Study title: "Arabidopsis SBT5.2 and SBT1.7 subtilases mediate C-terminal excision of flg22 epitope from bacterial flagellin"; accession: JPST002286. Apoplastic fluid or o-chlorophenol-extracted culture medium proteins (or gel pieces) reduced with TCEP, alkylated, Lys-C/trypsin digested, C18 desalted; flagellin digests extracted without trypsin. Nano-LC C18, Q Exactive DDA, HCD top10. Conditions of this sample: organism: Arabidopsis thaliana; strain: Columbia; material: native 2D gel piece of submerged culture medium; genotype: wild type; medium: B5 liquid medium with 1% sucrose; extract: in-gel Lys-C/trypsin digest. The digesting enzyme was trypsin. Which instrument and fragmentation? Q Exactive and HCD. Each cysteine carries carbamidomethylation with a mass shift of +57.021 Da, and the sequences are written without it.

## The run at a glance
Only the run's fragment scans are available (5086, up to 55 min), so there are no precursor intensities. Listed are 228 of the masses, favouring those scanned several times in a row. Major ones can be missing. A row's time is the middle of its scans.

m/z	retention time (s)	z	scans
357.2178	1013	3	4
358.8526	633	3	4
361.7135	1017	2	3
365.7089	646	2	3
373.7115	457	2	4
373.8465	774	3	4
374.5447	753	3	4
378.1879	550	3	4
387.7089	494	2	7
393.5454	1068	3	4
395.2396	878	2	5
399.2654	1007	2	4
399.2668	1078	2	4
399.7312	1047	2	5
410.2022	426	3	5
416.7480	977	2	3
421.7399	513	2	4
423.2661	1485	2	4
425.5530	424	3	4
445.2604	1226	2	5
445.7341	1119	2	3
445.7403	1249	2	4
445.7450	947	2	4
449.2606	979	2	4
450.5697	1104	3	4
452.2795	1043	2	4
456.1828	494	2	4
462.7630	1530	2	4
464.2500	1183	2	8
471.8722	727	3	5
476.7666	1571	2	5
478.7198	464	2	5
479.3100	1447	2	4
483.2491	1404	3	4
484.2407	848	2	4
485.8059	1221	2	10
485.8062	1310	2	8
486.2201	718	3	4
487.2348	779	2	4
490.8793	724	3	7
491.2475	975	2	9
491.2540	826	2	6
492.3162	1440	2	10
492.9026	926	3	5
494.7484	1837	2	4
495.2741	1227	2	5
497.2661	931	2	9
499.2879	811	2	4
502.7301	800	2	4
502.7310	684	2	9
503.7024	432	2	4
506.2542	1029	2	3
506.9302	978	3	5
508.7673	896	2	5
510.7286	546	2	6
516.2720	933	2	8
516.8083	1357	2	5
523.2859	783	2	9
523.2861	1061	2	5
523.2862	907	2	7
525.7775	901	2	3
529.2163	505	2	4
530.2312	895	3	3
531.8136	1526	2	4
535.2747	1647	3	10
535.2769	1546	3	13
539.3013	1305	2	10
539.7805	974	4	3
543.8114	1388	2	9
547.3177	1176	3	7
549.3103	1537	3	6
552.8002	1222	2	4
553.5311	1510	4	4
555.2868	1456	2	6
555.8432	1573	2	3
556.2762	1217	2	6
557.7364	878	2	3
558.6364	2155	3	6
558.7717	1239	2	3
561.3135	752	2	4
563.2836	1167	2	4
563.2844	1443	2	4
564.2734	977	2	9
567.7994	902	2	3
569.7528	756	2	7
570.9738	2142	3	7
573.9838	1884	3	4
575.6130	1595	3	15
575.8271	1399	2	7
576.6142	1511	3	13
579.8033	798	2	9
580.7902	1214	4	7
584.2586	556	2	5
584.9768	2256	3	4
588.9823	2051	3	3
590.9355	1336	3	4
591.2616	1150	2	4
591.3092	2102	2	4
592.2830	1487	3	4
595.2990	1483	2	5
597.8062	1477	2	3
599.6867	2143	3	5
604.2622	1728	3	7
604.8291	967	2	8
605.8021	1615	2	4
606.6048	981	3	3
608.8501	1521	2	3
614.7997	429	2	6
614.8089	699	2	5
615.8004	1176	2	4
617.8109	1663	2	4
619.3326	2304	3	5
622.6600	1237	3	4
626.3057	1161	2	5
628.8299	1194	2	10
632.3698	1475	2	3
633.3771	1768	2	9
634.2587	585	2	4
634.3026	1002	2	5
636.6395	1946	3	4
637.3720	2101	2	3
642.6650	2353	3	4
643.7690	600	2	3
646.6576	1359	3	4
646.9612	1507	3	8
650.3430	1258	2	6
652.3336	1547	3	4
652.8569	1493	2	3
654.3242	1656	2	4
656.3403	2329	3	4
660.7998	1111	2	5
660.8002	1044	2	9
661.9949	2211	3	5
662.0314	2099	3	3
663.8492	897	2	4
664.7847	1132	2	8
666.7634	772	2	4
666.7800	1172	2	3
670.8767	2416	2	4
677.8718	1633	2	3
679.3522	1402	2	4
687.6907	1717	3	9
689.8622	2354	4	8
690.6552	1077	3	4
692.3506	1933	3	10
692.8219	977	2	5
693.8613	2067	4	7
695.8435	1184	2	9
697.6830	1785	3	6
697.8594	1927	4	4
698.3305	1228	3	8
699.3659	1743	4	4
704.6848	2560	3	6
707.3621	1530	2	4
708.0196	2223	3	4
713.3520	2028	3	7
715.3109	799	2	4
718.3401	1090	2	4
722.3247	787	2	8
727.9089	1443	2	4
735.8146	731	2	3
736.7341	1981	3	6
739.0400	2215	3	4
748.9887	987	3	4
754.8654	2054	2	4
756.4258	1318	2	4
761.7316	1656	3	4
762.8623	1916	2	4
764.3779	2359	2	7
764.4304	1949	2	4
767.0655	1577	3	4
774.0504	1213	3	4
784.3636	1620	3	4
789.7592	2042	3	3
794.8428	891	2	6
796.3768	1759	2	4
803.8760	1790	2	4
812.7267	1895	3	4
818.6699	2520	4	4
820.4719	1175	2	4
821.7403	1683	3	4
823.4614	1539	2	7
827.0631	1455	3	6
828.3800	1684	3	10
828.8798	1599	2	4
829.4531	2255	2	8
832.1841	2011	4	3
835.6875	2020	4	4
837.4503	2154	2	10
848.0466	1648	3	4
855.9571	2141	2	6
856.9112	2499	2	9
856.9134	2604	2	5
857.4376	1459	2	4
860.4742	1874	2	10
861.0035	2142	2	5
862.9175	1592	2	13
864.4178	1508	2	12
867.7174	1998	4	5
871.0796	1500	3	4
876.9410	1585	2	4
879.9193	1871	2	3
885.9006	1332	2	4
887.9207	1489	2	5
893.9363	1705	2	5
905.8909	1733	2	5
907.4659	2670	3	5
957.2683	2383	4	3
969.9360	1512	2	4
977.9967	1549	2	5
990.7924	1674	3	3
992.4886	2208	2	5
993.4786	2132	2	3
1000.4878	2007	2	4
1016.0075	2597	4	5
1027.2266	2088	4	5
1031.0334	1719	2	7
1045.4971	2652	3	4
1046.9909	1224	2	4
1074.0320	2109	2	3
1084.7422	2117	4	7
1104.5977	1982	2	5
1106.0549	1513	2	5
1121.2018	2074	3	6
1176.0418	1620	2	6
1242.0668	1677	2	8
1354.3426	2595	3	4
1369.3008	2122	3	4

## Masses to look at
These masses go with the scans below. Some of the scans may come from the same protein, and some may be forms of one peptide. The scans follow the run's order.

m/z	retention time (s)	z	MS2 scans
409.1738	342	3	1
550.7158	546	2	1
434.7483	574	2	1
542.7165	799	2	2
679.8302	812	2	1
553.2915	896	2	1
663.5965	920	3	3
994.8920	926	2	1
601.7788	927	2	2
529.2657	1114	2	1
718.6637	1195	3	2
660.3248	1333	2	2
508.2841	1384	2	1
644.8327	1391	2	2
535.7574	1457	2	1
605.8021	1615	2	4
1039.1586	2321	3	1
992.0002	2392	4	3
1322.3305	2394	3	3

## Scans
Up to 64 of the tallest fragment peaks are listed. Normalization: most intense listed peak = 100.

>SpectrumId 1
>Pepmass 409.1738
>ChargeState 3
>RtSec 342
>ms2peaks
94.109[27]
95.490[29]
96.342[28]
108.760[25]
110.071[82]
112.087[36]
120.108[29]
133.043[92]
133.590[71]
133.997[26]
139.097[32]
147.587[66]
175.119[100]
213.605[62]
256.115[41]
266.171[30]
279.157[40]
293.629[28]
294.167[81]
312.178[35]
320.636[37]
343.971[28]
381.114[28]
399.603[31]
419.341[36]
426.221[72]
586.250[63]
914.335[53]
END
Candidate sequences:
* RHCGECNHR (confidence 99%)
From: Stigma-specific STIG1-like protein 2 (At5g55110, Q9FLQ0, Arabidopsis thaliana)
Annotated peaks: {"immonium H": 110.071, "immonium R-NH3": 112.087, "immonium C(cam)": 133.043, "b2^2+": 147.587, "y1": 175.119, "b4^2+": 256.115, "a2": 266.171, "y4^2+": 293.629, "b2": 294.167, "y2": 312.178, "b5^2+": 320.636, "y3": 426.221, "y4": 586.250, "b7": 914.335}

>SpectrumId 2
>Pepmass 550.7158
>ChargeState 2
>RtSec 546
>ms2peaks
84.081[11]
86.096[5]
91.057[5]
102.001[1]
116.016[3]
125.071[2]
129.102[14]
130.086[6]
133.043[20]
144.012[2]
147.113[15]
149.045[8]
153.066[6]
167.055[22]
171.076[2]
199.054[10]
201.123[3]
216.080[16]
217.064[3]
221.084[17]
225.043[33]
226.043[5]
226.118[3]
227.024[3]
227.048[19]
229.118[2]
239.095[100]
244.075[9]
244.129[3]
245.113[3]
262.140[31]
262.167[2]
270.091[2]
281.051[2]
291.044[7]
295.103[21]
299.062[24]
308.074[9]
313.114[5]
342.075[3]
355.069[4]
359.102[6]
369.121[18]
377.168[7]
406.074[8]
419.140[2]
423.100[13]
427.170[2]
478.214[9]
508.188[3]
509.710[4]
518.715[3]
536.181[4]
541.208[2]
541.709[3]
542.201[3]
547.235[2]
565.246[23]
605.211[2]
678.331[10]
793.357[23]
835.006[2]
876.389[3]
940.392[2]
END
Candidate sequences:
* CM(ox)DLSTDDK (confidence 99%)
From: Stigma-specific STIG1-like protein 2 (At5g55110, Q9FLQ0, Arabidopsis thaliana)
Annotated peaks: {"immonium K-NH3": 84.081, "immonium L/I": 86.096, "y1-H2O": 129.102, "y1-NH3": 130.086, "a1": 133.043, "y1": 147.113, "b2-CH4SO": 244.075, "y2-H2O": 244.129, "y2-NH3": 245.113, "y2": 262.140, "b2": 308.074, "b3-CH4SO": 359.102, "y3": 377.168, "int(STDD)": 419.140, "b3": 423.100, "y4": 478.214, "a4": 508.188, "prec-CH4SO^2+": 518.715, "b4": 536.181, "prec-H2O^2+": 541.709, "prec-NH3^2+": 542.201, "y5-H2O": 547.235, "y5": 565.246, "b5-H2O": 605.211, "y6": 678.331, "y7": 793.357, "y8-CH4SO": 876.389, "y8": 940.392}

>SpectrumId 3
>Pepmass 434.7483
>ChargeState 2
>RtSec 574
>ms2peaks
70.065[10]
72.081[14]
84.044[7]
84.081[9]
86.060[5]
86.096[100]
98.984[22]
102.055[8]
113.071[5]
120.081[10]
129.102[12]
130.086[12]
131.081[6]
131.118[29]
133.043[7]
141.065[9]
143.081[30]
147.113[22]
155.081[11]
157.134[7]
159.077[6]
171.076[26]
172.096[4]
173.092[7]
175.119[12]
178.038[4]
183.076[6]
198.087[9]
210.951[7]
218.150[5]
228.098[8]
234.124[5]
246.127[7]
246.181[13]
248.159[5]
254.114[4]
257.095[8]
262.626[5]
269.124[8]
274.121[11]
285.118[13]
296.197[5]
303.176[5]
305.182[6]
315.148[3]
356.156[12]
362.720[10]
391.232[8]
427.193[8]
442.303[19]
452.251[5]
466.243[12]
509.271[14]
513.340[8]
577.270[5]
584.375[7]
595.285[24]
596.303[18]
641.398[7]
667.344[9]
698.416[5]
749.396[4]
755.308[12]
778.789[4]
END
Candidate sequences: no reliable match

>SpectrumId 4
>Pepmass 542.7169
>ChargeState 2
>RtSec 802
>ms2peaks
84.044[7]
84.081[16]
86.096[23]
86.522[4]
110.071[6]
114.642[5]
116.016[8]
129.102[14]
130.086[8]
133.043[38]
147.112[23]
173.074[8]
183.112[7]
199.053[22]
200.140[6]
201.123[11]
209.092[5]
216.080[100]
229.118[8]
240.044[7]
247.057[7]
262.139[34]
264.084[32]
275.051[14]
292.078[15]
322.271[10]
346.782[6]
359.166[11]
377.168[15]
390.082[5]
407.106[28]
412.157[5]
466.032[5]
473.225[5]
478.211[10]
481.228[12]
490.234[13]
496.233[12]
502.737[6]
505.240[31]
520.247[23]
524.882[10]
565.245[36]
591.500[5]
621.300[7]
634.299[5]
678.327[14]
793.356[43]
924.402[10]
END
Relative to scan 2, the neutral mass is about 16.00 Da lighter. Recurring here: scan 2's y1, y2, y3, y4, y5, y6 and y7. Shifted by that mass: that scan's b2 to 292.078, b3 to 407.106, y8 to 924.402.
Candidate sequences:
* CMDLSTDDK (confidence 99%)
From: Stigma-specific STIG1-like protein 2 (At5g55110, Q9FLQ0, Arabidopsis thaliana)
Annotated peaks: {"immonium K-NH3": 84.081, "immonium L/I": 86.096, "y1-H2O": 129.102, "y1-NH3": 130.086, "a1": 133.043, "y1": 147.112, "int(LS-H2O)": 183.112, "int(LS)": 201.123, "int(DL)": 229.118, "y2": 262.139, "a2": 264.084, "b2": 292.078, "y3": 377.168, "b3": 407.106, "y4": 478.211, "y5": 565.245, "y6": 678.327, "y7": 793.356, "y8": 924.402}

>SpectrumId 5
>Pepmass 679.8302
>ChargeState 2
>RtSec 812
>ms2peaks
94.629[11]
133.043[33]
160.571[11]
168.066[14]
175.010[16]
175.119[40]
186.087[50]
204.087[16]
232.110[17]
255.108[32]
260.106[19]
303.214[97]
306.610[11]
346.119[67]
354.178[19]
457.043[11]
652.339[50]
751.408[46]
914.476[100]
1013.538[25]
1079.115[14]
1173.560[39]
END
Candidate sequences:
* GQCVYVAYDKR (confidence 99%)
From: Stigma-specific STIG1-like protein 2 (At5g55110, Q9FLQ0, Arabidopsis thaliana) (or a close relative)
Annotated peaks: {"immonium C(cam)": 133.043, "y1": 175.119, "b2": 186.087, "int(CV-CO)": 232.110, "int(CV)": 260.106, "y2": 303.214, "b3": 346.119, "y5": 652.339, "y6": 751.408, "y7": 914.476, "y8": 1013.538, "y9": 1173.560}

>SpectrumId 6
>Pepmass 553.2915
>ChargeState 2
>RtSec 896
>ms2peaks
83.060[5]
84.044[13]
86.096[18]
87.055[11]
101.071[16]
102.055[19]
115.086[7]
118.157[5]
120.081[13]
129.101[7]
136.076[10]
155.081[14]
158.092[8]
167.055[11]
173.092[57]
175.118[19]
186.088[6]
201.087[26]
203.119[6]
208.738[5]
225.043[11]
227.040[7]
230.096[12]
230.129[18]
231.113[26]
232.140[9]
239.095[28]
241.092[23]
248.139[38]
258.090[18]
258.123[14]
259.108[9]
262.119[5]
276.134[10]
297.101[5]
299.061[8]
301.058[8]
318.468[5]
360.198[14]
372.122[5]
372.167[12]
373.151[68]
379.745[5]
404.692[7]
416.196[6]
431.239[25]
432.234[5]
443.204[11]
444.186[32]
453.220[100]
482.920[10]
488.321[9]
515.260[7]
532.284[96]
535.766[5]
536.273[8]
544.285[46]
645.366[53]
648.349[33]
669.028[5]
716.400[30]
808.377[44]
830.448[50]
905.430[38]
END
Candidate sequences:
* QFNAITAQGR (confidence 99%)
From: Probable pectinesterase/pectinesterase inhibitor 7 (PME7, Q9SRX4, Arabidopsis thaliana) (or a close relative)
Annotated peaks: {"immonium Q-NH3": 84.044, "immonium L/I": 86.096, "immonium N": 87.055, "a1": 101.071, "immonium F": 120.081, "int(TA-H2O)": 155.081, "y1-NH3": 158.092, "int(TA)": 173.092, "y1": 175.118, "int(NA)": 186.088, "y2": 232.140, "a2": 248.139, "b2-H2O": 258.123, "b2-NH3": 259.108, "int(FN)": 262.119, "b2": 276.134, "y3": 360.198, "b3-H2O": 372.167, "b3-NH3": 373.151, "y4": 431.239, "b4-H2O": 443.204, "b4-NH3": 444.186, "y5-NH3": 515.260, "y5": 532.284, "prec-H2O^2+": 544.285, "y6": 645.366, "y7": 716.400, "y8": 830.448}

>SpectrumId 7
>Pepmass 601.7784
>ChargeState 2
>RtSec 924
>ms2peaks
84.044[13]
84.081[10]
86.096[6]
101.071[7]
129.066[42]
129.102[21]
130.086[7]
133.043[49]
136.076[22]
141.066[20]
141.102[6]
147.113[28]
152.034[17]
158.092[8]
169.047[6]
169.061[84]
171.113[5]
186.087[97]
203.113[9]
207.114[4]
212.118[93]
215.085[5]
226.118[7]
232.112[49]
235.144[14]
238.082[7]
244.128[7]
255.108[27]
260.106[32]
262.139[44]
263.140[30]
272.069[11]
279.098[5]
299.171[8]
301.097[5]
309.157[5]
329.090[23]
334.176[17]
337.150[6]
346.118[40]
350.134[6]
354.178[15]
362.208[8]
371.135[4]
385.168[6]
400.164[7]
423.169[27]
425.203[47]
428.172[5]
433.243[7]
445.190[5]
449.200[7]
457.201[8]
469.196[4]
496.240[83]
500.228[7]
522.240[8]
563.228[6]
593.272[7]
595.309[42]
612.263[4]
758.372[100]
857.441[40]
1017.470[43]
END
Against scan 5, the neutral mass is about 156.10 Da lighter. Recurring here: that scan's b2 and b3. Moved by the same mass: scan 5's y2 to 147.113 (y1 here), y5 to 496.240 (y4 here), y6 to 595.309 (y5 here), y7 to 758.372 (y6 here), y8 to 857.441 (y7 here).
Candidate sequences:
* GQCVYVAYDK (confidence 99%)
From: Stigma-specific STIG1-like protein 2 (At5g55110, Q9FLQ0, Arabidopsis thaliana) (or a close relative)
Annotated peaks: {"immonium Q-NH3": 84.044, "immonium K-NH3": 84.081, "immonium Q": 101.071, "y1-H2O": 129.102, "y1-NH3": 130.086, "immonium C(cam)": 133.043, "immonium Y": 136.076, "y1": 147.113, "a2": 158.092, "b2-NH3": 169.061, "int(VA)": 171.113, "b2": 186.087, "int(CV-CO)": 232.112, "int(VY-CO)": 235.144, "y2-H2O": 244.128, "int(CV)": 260.106, "y2": 262.139, "int(VY)": 263.140, "int(YD)": 279.098, "b3-NH3": 329.090, "int(YVA)": 334.176, "b3": 346.118, "int(AYD)": 350.134, "int(VYV)": 362.208, "int(CVY)": 423.169, "y3": 425.203, "int(VYVA)": 433.243, "b4": 445.190, "int(VAYD)": 449.200, "y4": 496.240, "int(CVYV)": 522.240, "y5": 595.309, "y6": 758.372, "y7": 857.441, "y8": 1017.470}

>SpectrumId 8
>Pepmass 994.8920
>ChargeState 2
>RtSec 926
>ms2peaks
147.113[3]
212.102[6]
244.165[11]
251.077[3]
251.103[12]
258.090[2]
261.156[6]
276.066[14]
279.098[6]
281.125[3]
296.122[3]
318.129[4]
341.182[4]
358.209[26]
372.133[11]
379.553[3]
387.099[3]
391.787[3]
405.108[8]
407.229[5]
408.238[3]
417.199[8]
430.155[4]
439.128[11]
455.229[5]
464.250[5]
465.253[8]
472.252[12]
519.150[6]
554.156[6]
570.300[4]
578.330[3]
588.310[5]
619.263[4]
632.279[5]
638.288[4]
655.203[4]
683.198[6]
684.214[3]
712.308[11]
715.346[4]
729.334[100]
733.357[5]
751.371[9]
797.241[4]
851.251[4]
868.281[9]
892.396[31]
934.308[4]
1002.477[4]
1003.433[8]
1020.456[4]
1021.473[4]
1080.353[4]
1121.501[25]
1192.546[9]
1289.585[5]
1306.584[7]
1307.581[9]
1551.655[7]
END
Candidate sequences:
* DYCDENATQYPCNPNK (confidence 99%)
From: Endochitinase EP3 (EP3, Q9M2U5, Arabidopsis thaliana)
Annotated peaks: {"y1": 147.113, "int(NP)": 212.102, "a2": 251.103, "int(PC)": 258.090, "y2": 261.156, "int(CD)": 276.066, "b2": 279.098, "y3-NH3": 341.182, "y3": 358.209, "int(PCN)": 372.133, "int(CDE-H2O)": 387.099, "int(CDE)": 405.108, "int(DENA)": 430.155, "b3": 439.128, "y4-NH3": 455.229, "y4": 472.252, "int(CDEN)": 519.150, "b4": 554.156, "y5": 632.279, "a5": 655.203, "b5": 683.198, "y6-NH3": 712.308, "y6": 729.334, "b6": 797.241, "b7-NH3": 851.251, "b7": 868.281, "y7": 892.396, "y8-NH3": 1003.433, "y8": 1020.456, "b9-NH3": 1080.353, "y9": 1121.501, "y10": 1192.546, "y11": 1306.584, "y11 isotope": 1307.581}

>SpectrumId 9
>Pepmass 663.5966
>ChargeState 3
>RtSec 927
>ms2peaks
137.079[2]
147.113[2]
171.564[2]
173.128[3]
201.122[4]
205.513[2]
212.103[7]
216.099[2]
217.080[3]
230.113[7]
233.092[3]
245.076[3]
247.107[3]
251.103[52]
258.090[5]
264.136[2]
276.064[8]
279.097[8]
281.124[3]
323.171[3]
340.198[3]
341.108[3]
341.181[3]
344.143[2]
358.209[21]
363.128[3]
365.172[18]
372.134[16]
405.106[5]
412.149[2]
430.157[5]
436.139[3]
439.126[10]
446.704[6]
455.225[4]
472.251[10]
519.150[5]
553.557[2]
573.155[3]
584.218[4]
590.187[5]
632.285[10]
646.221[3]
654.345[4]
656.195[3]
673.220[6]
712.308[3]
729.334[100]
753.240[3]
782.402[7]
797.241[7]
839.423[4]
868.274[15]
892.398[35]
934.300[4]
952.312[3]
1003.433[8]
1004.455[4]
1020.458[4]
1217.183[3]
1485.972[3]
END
The same neutral mass as scan 8, at another charge and at about the same time. Shared peaks include scan 8's b7, y1, y3, y4, y5, y6, y7 and y8.
Candidate sequences:
* DYCDENATQYPCNPNK (confidence 99%)
From: Endochitinase EP3 (EP3, Q9M2U5, Arabidopsis thaliana)
Annotated peaks: {"y1": 147.113, "int(NP)": 212.103, "int(DE-CO)": 217.080, "int(TQ)": 230.113, "int(DE)": 245.076, "a2": 251.103, "int(PC)": 258.090, "int(CD)": 276.064, "b2": 279.097, "y3-H2O": 340.198, "y3-NH3": 341.181, "y3": 358.209, "y6^2+": 365.172, "int(PCN)": 372.134, "int(CDE)": 405.106, "int(DENA)": 430.157, "b3": 439.126, "y7^2+": 446.704, "y4-NH3": 455.225, "y4": 472.251, "int(CDEN)": 519.150, "y5": 632.285, "y6-NH3": 712.308, "y6": 729.334, "b6": 797.241, "b7": 868.274, "y7": 892.398, "y8-NH3": 1003.433, "y8": 1020.458}

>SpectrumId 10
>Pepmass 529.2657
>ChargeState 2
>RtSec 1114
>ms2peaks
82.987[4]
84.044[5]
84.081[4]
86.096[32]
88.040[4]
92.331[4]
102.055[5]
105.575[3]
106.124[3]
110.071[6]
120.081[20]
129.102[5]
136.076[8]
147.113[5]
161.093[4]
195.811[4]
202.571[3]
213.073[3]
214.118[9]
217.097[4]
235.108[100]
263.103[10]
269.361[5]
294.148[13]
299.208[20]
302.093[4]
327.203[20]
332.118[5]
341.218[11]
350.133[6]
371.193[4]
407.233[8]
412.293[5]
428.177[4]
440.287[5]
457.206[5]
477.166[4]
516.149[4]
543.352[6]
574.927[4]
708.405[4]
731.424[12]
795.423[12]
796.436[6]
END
Candidate sequences:
* DFSTTVIM(ox)K (confidence 99%)
From: Probable pectinesterase/pectinesterase inhibitor 46 (PME46, Q9FF78, Arabidopsis thaliana)
Annotated peaks: {"immonium K-NH3": 84.081, "immonium L/I": 86.096, "a1": 88.040, "immonium F": 120.081, "y1-H2O": 129.102, "y1": 147.113, "a2": 235.108, "b2": 263.103, "y2": 294.148, "b3": 350.133, "y3": 407.233, "y5-CH4SO": 543.352, "y7-CH4SO": 731.424, "y7": 795.423}

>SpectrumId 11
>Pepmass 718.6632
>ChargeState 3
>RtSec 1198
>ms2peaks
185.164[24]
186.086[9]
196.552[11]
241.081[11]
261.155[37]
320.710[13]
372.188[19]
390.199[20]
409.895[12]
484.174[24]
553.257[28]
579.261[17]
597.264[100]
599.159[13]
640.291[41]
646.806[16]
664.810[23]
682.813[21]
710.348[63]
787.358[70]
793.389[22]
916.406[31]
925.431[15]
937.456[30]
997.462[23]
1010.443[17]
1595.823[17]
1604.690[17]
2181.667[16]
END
Candidate sequences:
* SSHGDIITNANQEFSYENK (confidence 99%)
From: hypothetical protein (AT9943_LOCUS11069, A0A7G2EQ97, Arabidopsis thaliana)
Annotated peaks: {"int(NA)": 186.086, "y2": 261.155, "y3-H2O": 372.188, "y3": 390.199, "b5": 484.174, "y4": 553.257, "b6-H2O": 579.261, "b6": 597.264, "y5": 640.291, "b7": 710.348, "y6": 787.358, "b8-H2O": 793.389, "y7": 916.406, "b9": 925.431}

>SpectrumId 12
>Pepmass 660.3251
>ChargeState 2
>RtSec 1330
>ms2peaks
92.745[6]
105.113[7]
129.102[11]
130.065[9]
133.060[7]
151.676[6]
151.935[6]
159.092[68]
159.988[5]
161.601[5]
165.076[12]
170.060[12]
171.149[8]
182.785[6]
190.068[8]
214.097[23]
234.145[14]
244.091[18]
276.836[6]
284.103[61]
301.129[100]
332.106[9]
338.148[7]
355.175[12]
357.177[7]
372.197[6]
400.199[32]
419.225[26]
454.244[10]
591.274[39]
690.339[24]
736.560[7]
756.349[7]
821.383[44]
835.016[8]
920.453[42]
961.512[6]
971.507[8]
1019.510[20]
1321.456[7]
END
Candidate sequences:
* WNVVMVGDGQSK (confidence 99%)
From: Probable pectinesterase/pectinesterase inhibitor 46 (PME46, Q9FF78, Arabidopsis thaliana)
Annotated peaks: {"y1-H2O": 129.102, "immonium W": 159.092, "y2": 234.145, "b2-NH3": 284.103, "b2": 301.129, "b3": 400.199, "y4": 419.225, "y6": 591.274, "y7": 690.339, "y8": 821.383, "y9": 920.453, "y10": 1019.510}

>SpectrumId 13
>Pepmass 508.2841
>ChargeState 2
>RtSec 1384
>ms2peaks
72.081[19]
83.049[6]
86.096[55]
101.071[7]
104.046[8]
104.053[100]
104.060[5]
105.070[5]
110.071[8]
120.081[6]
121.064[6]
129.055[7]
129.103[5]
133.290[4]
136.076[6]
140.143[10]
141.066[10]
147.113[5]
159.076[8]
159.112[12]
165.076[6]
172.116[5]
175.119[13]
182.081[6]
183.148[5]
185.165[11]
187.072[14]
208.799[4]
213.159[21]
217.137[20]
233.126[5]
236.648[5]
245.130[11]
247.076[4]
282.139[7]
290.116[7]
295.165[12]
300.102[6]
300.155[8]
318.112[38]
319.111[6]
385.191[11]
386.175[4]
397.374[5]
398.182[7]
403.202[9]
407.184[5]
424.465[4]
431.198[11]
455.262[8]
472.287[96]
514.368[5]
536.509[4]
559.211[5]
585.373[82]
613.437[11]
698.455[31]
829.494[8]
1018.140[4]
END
Candidate sequences:
* ADMILPISR (confidence 99%)
From: hypothetical protein (AT9943_LOCUS11069, A0A7G2EQ97, Arabidopsis thaliana)
Annotated peaks: {"immonium L/I": 86.096, "immonium M": 104.053, "a2": 159.076, "y1": 175.119, "b2": 187.072, "int(MI-CO)": 217.137, "y4^2+": 236.648, "int(MI)": 245.130, "int(DM)": 247.076, "a3": 290.116, "b3-H2O": 300.102, "b3": 318.112, "a4": 403.202, "b4": 431.198, "y4-NH3": 455.262, "y4": 472.287, "y5": 585.373, "y6": 698.455, "y7": 829.494}

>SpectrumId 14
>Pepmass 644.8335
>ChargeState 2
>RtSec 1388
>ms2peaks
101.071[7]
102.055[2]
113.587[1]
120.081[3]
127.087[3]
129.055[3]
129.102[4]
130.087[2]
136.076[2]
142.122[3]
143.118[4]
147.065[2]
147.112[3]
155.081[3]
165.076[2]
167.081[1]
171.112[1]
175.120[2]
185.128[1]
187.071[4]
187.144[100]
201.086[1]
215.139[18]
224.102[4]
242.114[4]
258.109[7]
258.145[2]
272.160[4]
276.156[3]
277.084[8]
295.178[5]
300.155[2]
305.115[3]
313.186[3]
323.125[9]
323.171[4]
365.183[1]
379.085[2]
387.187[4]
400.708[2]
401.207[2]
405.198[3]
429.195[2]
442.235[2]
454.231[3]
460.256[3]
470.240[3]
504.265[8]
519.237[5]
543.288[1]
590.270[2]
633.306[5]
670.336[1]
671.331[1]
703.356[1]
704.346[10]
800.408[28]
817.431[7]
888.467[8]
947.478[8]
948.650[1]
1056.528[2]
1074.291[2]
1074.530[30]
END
Candidate sequences:
* TIGEALAEVEEK (confidence 99%)
From: Probable pectinesterase/pectinesterase inhibitor 46 (PME46, Q9FF78, Arabidopsis thaliana)
Annotated peaks: {"immonium E": 102.055, "y1-H2O": 129.102, "y1-NH3": 130.087, "int(IG-CO)": 143.118, "y1": 147.112, "int(IG)": 171.112, "int(AL)": 185.128, "int(GE)": 187.071, "a2": 187.144, "int(EA)": 201.086, "b2": 215.139, "int(GEA)": 258.109, "y2-H2O": 258.145, "b3": 272.160, "y2": 276.156, "int(IGE)": 300.155, "y3-H2O": 387.187, "y7-NH3^2+": 400.708, "b4": 401.207, "y3": 405.198, "int(AEVE)": 429.195, "b5-H2O": 454.231, "y4": 504.265, "y5": 633.306, "y6": 704.346, "y7-NH3": 800.408, "y7": 817.431, "y8": 888.467, "y10-H2O": 1056.528, "y10": 1074.530}

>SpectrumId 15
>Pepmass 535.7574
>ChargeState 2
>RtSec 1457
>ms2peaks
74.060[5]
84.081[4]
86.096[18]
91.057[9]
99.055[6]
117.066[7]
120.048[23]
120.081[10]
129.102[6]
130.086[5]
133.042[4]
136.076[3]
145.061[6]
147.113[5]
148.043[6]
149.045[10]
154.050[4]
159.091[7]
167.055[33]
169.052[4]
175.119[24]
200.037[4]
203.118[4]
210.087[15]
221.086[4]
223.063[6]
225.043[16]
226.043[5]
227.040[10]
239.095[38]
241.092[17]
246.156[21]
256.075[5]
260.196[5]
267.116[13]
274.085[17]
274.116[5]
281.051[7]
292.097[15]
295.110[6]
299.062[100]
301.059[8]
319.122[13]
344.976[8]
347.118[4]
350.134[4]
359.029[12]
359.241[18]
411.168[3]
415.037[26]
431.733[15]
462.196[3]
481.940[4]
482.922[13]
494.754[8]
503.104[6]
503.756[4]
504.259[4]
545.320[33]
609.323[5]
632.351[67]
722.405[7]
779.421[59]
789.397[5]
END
Candidate sequences: unassigned

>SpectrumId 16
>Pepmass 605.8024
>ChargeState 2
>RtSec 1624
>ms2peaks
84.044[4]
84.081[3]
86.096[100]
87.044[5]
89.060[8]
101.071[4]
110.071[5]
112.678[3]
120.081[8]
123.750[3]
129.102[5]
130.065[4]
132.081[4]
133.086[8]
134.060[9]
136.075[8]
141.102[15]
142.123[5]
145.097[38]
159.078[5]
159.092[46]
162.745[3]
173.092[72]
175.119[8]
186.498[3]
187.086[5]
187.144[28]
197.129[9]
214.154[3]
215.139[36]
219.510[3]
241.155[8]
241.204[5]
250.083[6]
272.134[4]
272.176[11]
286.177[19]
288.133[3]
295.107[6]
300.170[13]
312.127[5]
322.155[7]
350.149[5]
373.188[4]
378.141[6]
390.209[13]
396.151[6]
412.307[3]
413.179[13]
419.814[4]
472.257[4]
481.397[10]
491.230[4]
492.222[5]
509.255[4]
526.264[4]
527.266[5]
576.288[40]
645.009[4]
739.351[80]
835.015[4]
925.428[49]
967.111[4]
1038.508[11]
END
Candidate sequences:
* TALWYWTNR (confidence 99%)
From: Endochitinase EP3 (EP3, Q9M2U5, Arabidopsis thaliana)
Annotated peaks: {"immonium L/I": 86.096, "immonium Y": 136.075, "a2": 145.097, "immonium W": 159.092, "b2": 173.092, "y1": 175.119, "y2-NH3": 272.134, "int(LW-CO)": 272.176, "b3": 286.177, "int(WT)": 288.133, "int(LW)": 300.170, "int(WY-CO)": 322.155, "int(WY)": 350.149, "y3-NH3": 373.188, "y3": 390.209, "b4": 472.257, "y4": 576.288, "y5": 739.351, "y6": 925.428, "y7": 1038.508}

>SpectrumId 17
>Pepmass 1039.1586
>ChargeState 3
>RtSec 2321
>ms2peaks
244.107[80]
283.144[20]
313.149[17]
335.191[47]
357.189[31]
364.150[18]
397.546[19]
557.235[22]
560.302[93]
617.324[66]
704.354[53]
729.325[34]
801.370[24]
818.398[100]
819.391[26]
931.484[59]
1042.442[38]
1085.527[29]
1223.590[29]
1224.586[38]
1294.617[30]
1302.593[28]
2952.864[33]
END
Candidate sequences:
* GWLPWTGDTAPDTIFYAEYLNSGPGASTK (confidence 90%)
From: Probable pectinesterase/pectinesterase inhibitor 46 (PME46, Q9FF78, Arabidopsis thaliana)
Annotated peaks: {"b2": 244.107, "int(PGAS)": 313.149, "y3": 335.191, "b3": 357.189, "int(YAE)": 364.150, "int(PWTGD)": 557.235, "y6": 560.302, "y7": 617.324, "y8": 704.354, "y9-NH3": 801.370, "y9": 818.398, "y10": 931.484, "y12": 1223.590, "y12 isotope": 1224.586, "y13": 1294.617}

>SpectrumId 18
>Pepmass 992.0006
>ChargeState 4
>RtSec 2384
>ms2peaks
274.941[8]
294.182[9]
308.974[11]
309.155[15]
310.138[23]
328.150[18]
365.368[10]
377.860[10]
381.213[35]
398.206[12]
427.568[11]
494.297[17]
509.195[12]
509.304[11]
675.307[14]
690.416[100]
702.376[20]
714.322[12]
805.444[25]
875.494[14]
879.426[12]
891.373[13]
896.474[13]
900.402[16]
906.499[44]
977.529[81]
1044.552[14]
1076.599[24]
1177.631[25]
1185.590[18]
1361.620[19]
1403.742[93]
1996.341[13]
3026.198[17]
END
Candidate sequences:
* GPIQLSWNFNYGPAGTAIGFDGLNAPETVATDPVISFK (confidence 90%)
From: Endochitinase EP3 (EP3, Q9M2U5, Arabidopsis thaliana)
Annotated peaks: {"y2": 294.182, "int(PET-H2O)": 310.138, "int(PET)": 328.150, "y3": 381.213, "int(PAGTA)": 398.206, "y4": 494.297, "b5": 509.304, "y6": 690.416, "y13^2+": 702.376, "y7": 805.444, "b8-NH3": 879.426, "b8": 896.474, "y8": 906.499, "y9": 977.529, "y10": 1076.599, "y11": 1177.631, "y13": 1403.742}

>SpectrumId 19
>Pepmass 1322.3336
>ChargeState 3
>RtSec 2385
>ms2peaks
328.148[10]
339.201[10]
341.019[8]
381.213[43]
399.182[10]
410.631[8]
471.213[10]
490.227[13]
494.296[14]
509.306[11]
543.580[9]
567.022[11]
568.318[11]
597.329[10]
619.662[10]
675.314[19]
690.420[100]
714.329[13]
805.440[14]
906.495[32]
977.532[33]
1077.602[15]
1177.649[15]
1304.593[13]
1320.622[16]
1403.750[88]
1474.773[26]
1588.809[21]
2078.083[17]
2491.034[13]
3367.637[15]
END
The same neutral mass as scan 18, in a different charge state and at about the same time. Shared peaks include scan 18's y3, y4, y6, y7, y8, y9, y11 and y13.
Candidate sequences:
* GPIQLSWNFNYGPAGTAIGFDGLNAPETVATDPVISFK (confidence 90%)
From: Endochitinase EP3 (EP3, Q9M2U5, Arabidopsis thaliana)
Annotated peaks: {"int(PET)": 328.148, "int(PIQ)": 339.201, "y3": 381.213, "y4": 494.296, "b5": 509.306, "y6": 690.420, "y7": 805.440, "y8": 906.495, "y9": 977.532, "y11": 1177.649, "b11": 1320.622, "y13": 1403.750, "y14": 1474.773, "y15": 1588.809, "y20": 2078.083}

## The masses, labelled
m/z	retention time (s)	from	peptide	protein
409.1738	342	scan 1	RHCGECNHR	At5g55110
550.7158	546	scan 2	CM(ox)DLSTDDK	At5g55110
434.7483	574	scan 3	not assigned	-
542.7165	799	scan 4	CMDLSTDDK	At5g55110
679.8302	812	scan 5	GQCVYVAYDKR	At5g55110 (or a close relative)
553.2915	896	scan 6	QFNAITAQGR	PME7 (or a close relative)
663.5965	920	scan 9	DYCDENATQYPCNPNK	EP3
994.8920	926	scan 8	DYCDENATQYPCNPNK	EP3
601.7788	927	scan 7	GQCVYVAYDK	At5g55110 (or a close relative)
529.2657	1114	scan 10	DFSTTVIM(ox)K	PME46
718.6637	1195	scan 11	SSHGDIITNANQEFSYENK	hypothetical protein (A0A7G2EQ97)
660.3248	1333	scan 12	WNVVMVGDGQSK	PME46
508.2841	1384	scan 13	ADMILPISR	hypothetical protein (A0A7G2EQ97)
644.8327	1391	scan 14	TIGEALAEVEEK	PME46
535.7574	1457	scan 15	not assigned	-
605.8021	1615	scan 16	TALWYWTNR	EP3
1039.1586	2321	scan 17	GWLPWTGDTAPDTIFYAEYLNSGPGASTK	PME46
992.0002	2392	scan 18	GPIQLSWNFNYGPAGTAIGFDGLNAPETVATDPVISFK	EP3
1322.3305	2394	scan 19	GPIQLSWNFNYGPAGTAIGFDGLNAPETVATDPVISFK	EP3

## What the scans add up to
- Scans 1, 2, 4, 5 and 7: 4 peptides of Stigma-specific STIG1-like protein 2 (At5g55110, Q9FLQ0, Arabidopsis thaliana). These scans cover residues 104-112 and 130-148 of its 163 residues. 2 of the peptides could also come from a close relative.
- Scans 8, 9, 16, 18 and 19: 3 peptides of Endochitinase EP3 (EP3, Q9M2U5, Arabidopsis thaliana). These scans cover residues 152-167 and 173-219 of its 273 residues.
- Scans 10, 12, 14 and 17: 4 peptides of Probable pectinesterase/pectinesterase inhibitor 46 (PME46, Q9FF78, Arabidopsis thaliana). These scans cover residues 270-281, 306-317, 474-482 and 493-521 of its 564 residues.
- Scans 11 and 13: 2 peptides of hypothetical protein (AT9943_LOCUS11069, A0A7G2EQ97, Arabidopsis thaliana). These scans cover residues 673-681 and 885-903 of its 1067 residues.